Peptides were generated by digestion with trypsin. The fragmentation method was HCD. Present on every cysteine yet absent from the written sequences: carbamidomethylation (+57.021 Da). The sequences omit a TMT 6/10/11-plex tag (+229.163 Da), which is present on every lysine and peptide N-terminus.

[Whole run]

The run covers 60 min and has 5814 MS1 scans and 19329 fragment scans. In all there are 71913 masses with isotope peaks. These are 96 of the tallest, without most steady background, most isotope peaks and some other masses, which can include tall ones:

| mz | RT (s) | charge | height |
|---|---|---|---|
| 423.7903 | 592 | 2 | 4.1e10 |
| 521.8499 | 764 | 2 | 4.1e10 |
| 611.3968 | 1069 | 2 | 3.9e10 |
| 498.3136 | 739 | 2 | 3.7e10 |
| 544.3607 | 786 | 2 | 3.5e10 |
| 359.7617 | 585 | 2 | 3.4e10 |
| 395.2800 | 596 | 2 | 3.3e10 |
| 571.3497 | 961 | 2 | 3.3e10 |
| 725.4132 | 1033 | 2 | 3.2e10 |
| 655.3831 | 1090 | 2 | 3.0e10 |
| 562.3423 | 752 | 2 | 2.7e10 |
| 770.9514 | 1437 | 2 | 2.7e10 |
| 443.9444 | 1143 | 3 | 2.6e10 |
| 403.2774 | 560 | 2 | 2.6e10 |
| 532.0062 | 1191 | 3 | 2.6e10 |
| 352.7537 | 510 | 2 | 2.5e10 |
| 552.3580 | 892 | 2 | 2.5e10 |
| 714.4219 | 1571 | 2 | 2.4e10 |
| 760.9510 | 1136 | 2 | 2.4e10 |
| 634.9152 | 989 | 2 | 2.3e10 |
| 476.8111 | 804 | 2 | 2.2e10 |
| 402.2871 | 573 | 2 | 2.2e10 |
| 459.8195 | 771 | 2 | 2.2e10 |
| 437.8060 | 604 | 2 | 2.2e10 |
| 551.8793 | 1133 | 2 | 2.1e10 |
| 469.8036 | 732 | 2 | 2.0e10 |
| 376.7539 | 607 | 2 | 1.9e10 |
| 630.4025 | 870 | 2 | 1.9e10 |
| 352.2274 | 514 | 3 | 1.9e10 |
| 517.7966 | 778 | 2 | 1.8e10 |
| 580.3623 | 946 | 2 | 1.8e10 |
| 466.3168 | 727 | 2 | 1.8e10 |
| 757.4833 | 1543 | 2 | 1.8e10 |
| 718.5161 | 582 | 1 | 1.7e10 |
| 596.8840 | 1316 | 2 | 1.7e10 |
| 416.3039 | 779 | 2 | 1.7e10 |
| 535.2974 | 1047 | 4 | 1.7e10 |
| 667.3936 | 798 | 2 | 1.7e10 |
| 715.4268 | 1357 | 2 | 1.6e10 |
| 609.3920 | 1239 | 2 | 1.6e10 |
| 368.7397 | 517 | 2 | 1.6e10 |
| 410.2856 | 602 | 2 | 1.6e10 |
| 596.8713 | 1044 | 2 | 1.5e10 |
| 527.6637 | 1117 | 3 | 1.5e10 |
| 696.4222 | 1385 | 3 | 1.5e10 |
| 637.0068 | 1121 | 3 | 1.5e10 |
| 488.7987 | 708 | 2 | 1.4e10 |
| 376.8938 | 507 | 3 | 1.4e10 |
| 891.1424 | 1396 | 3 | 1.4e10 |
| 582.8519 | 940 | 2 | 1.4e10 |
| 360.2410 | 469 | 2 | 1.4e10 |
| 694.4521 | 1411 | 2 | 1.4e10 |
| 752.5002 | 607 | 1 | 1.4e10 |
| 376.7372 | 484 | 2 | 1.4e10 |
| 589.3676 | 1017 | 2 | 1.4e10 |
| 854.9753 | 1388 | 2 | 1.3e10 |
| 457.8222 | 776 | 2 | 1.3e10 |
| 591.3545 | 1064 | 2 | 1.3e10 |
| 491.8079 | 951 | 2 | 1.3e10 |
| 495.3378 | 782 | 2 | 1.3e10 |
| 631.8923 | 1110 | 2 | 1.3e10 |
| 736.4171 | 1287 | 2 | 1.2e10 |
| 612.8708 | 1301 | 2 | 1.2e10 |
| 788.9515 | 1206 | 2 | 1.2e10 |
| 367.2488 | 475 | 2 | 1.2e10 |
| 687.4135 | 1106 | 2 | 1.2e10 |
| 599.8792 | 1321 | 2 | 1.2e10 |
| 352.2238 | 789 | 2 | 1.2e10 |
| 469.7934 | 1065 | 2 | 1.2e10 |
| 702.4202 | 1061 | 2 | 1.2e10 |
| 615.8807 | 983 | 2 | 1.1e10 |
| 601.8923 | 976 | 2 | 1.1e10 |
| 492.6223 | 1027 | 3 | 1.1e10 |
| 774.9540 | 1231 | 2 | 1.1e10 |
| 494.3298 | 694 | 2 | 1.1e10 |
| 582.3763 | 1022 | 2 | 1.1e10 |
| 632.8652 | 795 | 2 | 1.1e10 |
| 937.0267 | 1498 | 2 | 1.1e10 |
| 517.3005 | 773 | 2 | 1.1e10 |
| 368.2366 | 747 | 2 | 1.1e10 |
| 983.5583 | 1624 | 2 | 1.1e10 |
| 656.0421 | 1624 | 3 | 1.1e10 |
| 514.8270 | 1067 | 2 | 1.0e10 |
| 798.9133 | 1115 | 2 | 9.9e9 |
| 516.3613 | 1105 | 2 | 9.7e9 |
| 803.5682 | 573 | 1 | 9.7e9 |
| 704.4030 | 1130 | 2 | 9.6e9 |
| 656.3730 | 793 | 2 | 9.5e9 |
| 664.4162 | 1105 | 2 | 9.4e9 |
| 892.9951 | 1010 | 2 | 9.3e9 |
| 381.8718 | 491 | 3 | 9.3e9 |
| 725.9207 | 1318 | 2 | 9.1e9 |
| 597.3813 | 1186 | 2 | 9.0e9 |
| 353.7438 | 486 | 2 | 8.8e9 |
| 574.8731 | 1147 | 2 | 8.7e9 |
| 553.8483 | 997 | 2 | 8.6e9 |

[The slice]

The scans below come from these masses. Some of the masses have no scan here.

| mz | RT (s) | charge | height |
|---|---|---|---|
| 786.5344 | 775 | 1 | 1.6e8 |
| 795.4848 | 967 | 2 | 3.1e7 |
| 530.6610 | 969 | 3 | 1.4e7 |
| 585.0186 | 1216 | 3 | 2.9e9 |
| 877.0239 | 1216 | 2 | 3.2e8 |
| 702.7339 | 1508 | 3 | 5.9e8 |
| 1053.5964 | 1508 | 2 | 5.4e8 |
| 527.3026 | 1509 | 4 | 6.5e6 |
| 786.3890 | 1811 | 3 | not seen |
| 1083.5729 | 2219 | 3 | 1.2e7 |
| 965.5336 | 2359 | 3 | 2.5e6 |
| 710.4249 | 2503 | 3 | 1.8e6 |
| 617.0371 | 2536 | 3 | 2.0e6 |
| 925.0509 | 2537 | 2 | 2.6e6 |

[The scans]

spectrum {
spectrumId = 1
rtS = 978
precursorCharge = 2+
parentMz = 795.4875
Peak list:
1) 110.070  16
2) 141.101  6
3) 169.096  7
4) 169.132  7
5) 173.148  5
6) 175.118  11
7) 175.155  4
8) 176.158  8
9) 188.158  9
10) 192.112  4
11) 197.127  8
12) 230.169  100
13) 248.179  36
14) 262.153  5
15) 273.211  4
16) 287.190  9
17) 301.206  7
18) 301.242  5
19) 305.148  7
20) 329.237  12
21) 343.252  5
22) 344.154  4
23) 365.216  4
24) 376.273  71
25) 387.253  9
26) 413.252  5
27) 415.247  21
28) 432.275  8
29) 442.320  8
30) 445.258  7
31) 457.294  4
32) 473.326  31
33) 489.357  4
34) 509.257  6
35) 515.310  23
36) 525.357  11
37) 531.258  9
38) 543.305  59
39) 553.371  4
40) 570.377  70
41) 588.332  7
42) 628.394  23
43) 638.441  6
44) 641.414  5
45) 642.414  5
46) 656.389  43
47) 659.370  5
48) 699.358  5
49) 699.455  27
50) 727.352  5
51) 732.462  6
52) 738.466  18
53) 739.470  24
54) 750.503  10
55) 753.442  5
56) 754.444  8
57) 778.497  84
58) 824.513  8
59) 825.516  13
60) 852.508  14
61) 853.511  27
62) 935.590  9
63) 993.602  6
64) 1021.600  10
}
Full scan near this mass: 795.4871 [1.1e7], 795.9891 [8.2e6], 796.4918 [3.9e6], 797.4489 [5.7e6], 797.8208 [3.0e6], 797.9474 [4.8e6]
Peak identities: y1 376.27, y2 473.33, y3 570.38, y4 641.41, y5 738.47, b1 287.19, b2 415.25, b3 543.31, b4 656.39, b5 753.44, b6 852.51, a2 387.25, a3 515.31, a4 628.39, a6 824.51, int(PVPA) 365.22, whole tag 230.17
Top candidate: GQQLPVPAPPK (0.99)

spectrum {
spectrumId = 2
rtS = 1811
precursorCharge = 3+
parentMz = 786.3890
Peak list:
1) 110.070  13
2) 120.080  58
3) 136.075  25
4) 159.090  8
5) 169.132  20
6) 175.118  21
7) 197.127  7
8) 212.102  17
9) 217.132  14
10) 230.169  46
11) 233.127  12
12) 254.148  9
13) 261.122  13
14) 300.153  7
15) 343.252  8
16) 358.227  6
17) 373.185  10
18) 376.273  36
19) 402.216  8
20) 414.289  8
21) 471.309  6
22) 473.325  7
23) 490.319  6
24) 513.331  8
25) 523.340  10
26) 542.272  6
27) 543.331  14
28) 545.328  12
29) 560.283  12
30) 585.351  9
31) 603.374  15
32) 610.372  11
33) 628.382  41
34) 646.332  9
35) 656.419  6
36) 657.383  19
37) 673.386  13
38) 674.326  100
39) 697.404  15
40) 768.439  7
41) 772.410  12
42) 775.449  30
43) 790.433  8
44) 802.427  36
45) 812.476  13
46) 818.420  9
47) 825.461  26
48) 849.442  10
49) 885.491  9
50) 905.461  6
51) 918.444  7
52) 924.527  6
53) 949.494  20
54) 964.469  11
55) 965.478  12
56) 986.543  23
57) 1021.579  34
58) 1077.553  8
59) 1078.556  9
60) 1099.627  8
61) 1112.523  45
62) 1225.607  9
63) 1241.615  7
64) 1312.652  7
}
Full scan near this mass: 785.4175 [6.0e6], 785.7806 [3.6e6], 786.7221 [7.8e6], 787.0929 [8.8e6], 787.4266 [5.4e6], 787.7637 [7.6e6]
Peak identities: y1 175.12, y5 603.37, y7 849.44, y8 964.47, y9 1077.55, b2 402.22, b4 560.28, b5 674.33, b7 918.44, b4-H2O 542.27, a5 646.33, int(PFQ) 373.19, F immonium 120.08, Y immonium 136.08, whole tag 230.17, y8 isotope 965.48, y9 isotope 1078.56
Top candidate: GDGTNPFQAYLDMDLTLTR (0.99)

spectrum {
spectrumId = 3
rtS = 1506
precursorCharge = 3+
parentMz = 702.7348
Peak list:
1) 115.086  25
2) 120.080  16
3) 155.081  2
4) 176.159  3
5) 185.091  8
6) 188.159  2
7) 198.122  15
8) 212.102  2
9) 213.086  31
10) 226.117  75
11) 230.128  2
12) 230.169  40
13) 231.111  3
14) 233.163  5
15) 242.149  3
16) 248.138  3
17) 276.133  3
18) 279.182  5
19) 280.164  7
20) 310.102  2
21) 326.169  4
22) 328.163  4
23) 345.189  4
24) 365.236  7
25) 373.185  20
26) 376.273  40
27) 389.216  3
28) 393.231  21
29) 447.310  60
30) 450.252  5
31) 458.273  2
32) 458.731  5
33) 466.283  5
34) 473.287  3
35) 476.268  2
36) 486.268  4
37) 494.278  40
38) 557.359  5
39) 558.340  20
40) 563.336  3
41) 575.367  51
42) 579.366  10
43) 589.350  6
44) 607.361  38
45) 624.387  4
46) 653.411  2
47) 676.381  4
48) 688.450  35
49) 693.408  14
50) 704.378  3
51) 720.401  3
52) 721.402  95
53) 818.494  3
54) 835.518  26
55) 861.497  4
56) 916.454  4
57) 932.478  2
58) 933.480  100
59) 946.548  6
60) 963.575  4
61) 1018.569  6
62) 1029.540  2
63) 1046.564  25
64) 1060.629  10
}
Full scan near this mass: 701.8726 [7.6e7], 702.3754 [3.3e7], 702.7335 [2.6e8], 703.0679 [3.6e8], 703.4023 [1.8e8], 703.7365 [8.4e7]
Peak identities: y1 376.27, y2 447.31, y3 575.37, y4 688.45, y5 835.52, y6 963.58, y7 1060.63, b1 393.23, b2 494.28, b3 607.36, b4 721.40, b6 933.48, b7 1046.56, y3-H2O 557.36, y3-NH3 558.34, y5-NH3 818.49, y6-NH3 946.55, b2-H2O 476.27, b3-H2O 589.35, b4-NH3 704.38, b6-NH3 916.45, b7-NH3 1029.54, a1 365.24, a2 466.28, a3 579.37, a4 693.41, a7 1018.57, int(PD-CO) 185.09, int(PQ-CO) 198.12, int(NP) 212.10, int(PD) 213.09, int(PQ) 226.12, int(LQ) 242.15, int(QF-CO) 248.14, int(QF) 276.13, int(PDL) 326.17, int(PQF) 373.19, int(QFL) 389.22, int(LPQF) 486.27, F immonium 120.08, whole tag 230.17
Top candidate: YTLNPDLPQFLQAK (0.99)

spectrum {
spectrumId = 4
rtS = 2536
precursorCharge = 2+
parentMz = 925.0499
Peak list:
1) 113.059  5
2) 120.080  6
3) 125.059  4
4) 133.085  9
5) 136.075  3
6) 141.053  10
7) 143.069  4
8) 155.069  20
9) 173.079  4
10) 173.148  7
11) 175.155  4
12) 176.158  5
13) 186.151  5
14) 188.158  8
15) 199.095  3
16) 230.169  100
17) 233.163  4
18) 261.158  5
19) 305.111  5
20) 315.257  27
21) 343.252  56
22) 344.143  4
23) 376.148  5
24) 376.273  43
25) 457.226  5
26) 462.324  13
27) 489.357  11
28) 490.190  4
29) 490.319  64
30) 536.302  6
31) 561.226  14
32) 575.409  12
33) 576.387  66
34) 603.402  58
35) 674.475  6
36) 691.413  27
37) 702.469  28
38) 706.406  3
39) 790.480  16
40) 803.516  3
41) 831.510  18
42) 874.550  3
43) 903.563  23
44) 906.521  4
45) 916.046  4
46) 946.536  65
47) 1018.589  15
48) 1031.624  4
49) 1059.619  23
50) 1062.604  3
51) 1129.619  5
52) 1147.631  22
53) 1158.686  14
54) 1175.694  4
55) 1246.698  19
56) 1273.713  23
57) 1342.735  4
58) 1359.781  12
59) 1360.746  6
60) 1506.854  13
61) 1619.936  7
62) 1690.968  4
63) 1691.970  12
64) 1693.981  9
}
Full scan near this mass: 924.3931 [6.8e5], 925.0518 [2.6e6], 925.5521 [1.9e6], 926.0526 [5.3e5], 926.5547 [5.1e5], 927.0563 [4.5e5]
Peak identities: y1 376.27, y2 489.36, y3 576.39, y4 691.41, y5 790.48, y6 903.56, y7 1018.59, y8 1147.63, y9 1246.70, y10 1359.78, y11 1506.85, b1 343.25, b2 490.32, b3 603.40, b4 702.47, b5 831.51, b6 946.54, b7 1059.62, b8 1158.69, b9 1273.71, b10 1360.75, y8-H2O 1129.62, b10-H2O 1342.74, a1 315.26, a2 462.32, a3 575.41, a4 674.48, a5 803.52, a7 1031.62, precursor-H2O++ 916.05, int(FL-CO) 233.16, int(FL) 261.16, int(VED) 344.14, int(LVED) 457.23, F immonium 120.08, whole tag 230.17
Top candidate: LFLVEDLVDSLK (0.99)

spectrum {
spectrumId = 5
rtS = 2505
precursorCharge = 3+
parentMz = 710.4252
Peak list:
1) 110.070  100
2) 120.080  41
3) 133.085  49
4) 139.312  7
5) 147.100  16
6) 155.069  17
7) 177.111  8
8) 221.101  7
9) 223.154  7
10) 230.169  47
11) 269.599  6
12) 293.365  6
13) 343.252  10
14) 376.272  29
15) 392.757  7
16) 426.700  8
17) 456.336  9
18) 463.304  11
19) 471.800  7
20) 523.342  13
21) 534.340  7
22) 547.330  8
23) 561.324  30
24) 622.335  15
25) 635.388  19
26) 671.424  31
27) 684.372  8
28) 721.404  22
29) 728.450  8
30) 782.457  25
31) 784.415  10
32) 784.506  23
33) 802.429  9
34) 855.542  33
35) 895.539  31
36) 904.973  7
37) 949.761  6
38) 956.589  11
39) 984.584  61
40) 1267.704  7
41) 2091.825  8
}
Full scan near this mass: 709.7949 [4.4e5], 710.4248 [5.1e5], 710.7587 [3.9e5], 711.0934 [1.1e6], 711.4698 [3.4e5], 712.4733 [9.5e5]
Peak identities: y1 376.27, y2 463.30, y3 534.34, y4 635.39, y5 782.46, y6 895.54, b1 343.25, b2 456.34, b4 671.42, b5 784.51, b6 855.54, b7 984.58, b8++ 561.32, y11-NH3++ 721.40, a7 956.59, H immonium 110.07, F immonium 120.08, whole tag 230.17
Top candidate: LITNLAEHILFTASK (0.99)

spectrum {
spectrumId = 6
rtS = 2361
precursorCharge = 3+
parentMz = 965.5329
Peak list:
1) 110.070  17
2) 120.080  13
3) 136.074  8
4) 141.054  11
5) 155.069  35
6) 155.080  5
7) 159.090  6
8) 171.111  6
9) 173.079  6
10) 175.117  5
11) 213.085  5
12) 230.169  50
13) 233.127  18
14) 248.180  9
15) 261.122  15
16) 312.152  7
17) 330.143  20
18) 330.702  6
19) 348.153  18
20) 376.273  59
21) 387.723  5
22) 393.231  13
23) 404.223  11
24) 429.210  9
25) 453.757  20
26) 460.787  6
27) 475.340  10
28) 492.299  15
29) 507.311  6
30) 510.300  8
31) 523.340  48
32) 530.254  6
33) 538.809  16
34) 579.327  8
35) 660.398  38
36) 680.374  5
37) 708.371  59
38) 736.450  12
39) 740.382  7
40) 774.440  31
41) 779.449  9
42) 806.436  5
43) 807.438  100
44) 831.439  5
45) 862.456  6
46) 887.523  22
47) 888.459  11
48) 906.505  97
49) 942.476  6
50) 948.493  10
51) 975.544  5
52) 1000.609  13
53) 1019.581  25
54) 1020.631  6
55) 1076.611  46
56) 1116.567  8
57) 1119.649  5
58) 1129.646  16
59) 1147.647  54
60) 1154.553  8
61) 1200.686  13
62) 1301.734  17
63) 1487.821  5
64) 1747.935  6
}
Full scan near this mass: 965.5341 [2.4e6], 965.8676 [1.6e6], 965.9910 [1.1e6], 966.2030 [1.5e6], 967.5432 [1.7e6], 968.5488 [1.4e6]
Peak identities: y1 376.27, y2 523.34, y3 660.40, y3++ 330.70, y4 774.44, y4++ 387.72, y5 887.52, y6 1000.61, y7 1129.65, y8 1200.69, y9 1301.73, y11 1487.82, y13 1747.94, b1 393.23, b2 492.30, b3 579.33, b4 708.37, b5 807.44, b6 906.51, b7 1019.58, b8 1076.61, b9 1147.65, a4 680.37, a5 779.45, a9 1119.65, int(IG) 171.11, int(PY-CO) 233.13, int(PY) 261.12, int(PYS-H2O) 330.14, int(PYS) 348.15, H immonium 110.07, F immonium 120.08, Y immonium 136.07, whole tag 230.17
Top candidate: YVSEVVIGAPYSVTAELLNHFK (0.99)

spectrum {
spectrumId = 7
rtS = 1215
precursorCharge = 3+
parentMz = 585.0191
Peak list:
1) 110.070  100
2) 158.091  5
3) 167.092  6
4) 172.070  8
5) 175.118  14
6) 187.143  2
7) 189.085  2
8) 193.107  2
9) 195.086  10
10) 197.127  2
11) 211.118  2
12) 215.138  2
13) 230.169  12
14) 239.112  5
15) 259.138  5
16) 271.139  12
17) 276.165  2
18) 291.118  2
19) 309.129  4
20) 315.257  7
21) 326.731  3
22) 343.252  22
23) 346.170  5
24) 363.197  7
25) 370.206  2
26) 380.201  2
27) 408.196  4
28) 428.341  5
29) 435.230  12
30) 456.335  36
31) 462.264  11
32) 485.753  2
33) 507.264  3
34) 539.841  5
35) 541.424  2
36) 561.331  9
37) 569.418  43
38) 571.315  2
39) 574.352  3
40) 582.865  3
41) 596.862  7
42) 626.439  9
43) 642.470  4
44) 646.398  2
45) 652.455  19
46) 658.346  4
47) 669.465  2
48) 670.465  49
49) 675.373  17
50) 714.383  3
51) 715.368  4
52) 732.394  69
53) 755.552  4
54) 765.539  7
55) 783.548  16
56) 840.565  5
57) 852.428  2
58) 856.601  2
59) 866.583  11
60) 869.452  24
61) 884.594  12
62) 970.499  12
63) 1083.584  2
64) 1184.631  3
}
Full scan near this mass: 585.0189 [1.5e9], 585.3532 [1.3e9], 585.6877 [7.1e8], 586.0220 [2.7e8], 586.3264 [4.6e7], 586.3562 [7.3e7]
Peak identities: y1 175.12, y2 276.17, y3 363.20, y4 462.26, y5 561.33, y6 675.37, y7 732.39, y8 869.45, y8++ 435.23, y9 970.50, y9++ 485.75, y10 1083.58, y11 1184.63, b1 343.25, b2 456.34, b3 569.42, b4 670.47, b5 783.55, b6 884.59, b8++ 539.84, b9++ 596.86, b10++ 646.40, y1-NH3 158.09, y2-NH3 259.14, y3-NH3 346.17, y6-NH3 658.35, y7-H2O 714.38, y7-NH3 715.37, y8-NH3 852.43, b4-H2O 652.46, b5-H2O 765.54, b6-H2O 866.58, a1 315.26, a2 428.34, a3 541.42, a4 642.47, a5 755.55, a6 856.60, int(HG-CO) 167.09, int(GN) 172.07, int(LT-CO) 187.14, int(ST) 189.09, int(HG) 195.09, int(LT-H2O) 197.13, int(TH-CO) 211.12, int(LT) 215.14, int(TH) 239.11, int(GNV) 271.14, int(HGN) 309.13, int(GNVV) 370.21, int(HGNV) 408.20, H immonium 110.07, whole tag 230.17
Top candidate: LILTLTHGNVVSTR (0.99)

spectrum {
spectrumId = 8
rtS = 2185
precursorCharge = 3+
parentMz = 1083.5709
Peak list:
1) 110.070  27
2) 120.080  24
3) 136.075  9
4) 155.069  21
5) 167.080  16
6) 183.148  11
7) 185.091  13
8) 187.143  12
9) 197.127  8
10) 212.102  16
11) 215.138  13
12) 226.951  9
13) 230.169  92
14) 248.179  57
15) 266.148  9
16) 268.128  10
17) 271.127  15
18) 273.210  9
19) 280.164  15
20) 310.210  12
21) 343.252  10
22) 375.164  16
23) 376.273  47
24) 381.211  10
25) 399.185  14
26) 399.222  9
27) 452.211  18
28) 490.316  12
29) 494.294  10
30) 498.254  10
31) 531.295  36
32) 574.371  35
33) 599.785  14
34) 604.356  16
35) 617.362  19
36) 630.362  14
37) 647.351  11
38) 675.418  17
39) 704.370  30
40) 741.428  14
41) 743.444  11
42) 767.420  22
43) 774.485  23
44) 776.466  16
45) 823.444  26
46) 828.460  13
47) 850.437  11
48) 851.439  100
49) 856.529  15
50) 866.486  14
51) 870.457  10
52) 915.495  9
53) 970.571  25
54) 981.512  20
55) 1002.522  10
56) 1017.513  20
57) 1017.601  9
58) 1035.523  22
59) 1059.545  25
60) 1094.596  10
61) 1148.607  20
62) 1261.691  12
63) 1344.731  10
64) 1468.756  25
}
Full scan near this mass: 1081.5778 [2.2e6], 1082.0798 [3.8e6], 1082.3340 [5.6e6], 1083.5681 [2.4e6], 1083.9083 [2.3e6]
Peak identities: y1 376.27, y2 490.32, y3 604.36, y4 767.42, y5 866.49, y6 981.51, y7 1094.60, y10 1468.76, b4 647.35, b5 704.37, b6 851.44, b8 1035.52, b9 1148.61, b10 1261.69, b8-H2O 1017.51, b11-H2O 1344.73, a6 823.44, int(PNY) 375.16, F immonium 120.08, Y immonium 136.08, whole tag 230.17
Top candidate: SQTTGFPSLITIFSAPNYLDVYNNK (0.99)

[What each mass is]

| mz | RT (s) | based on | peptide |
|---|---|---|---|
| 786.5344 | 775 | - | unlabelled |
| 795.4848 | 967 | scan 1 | GQQLPVPAPPK |
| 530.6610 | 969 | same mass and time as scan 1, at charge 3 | GQQLPVPAPPK |
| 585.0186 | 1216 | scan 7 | LILTLTHGNVVSTR |
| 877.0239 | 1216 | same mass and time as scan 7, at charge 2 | LILTLTHGNVVSTR |
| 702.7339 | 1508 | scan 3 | YTLNPDLPQFLQAK |
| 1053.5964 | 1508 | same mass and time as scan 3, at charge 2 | YTLNPDLPQFLQAK |
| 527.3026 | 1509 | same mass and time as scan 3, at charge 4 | YTLNPDLPQFLQAK |
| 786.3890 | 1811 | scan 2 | GDGTNPFQAYLDMDLTLTR |
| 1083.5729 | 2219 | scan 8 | SQTTGFPSLITIFSAPNYLDVYNNK |
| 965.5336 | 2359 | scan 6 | YVSEVVIGAPYSVTAELLNHFK |
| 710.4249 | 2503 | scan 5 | LITNLAEHILFTASK |
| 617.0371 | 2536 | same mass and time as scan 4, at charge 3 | LFLVEDLVDSLK |
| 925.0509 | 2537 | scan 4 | LFLVEDLVDSLK |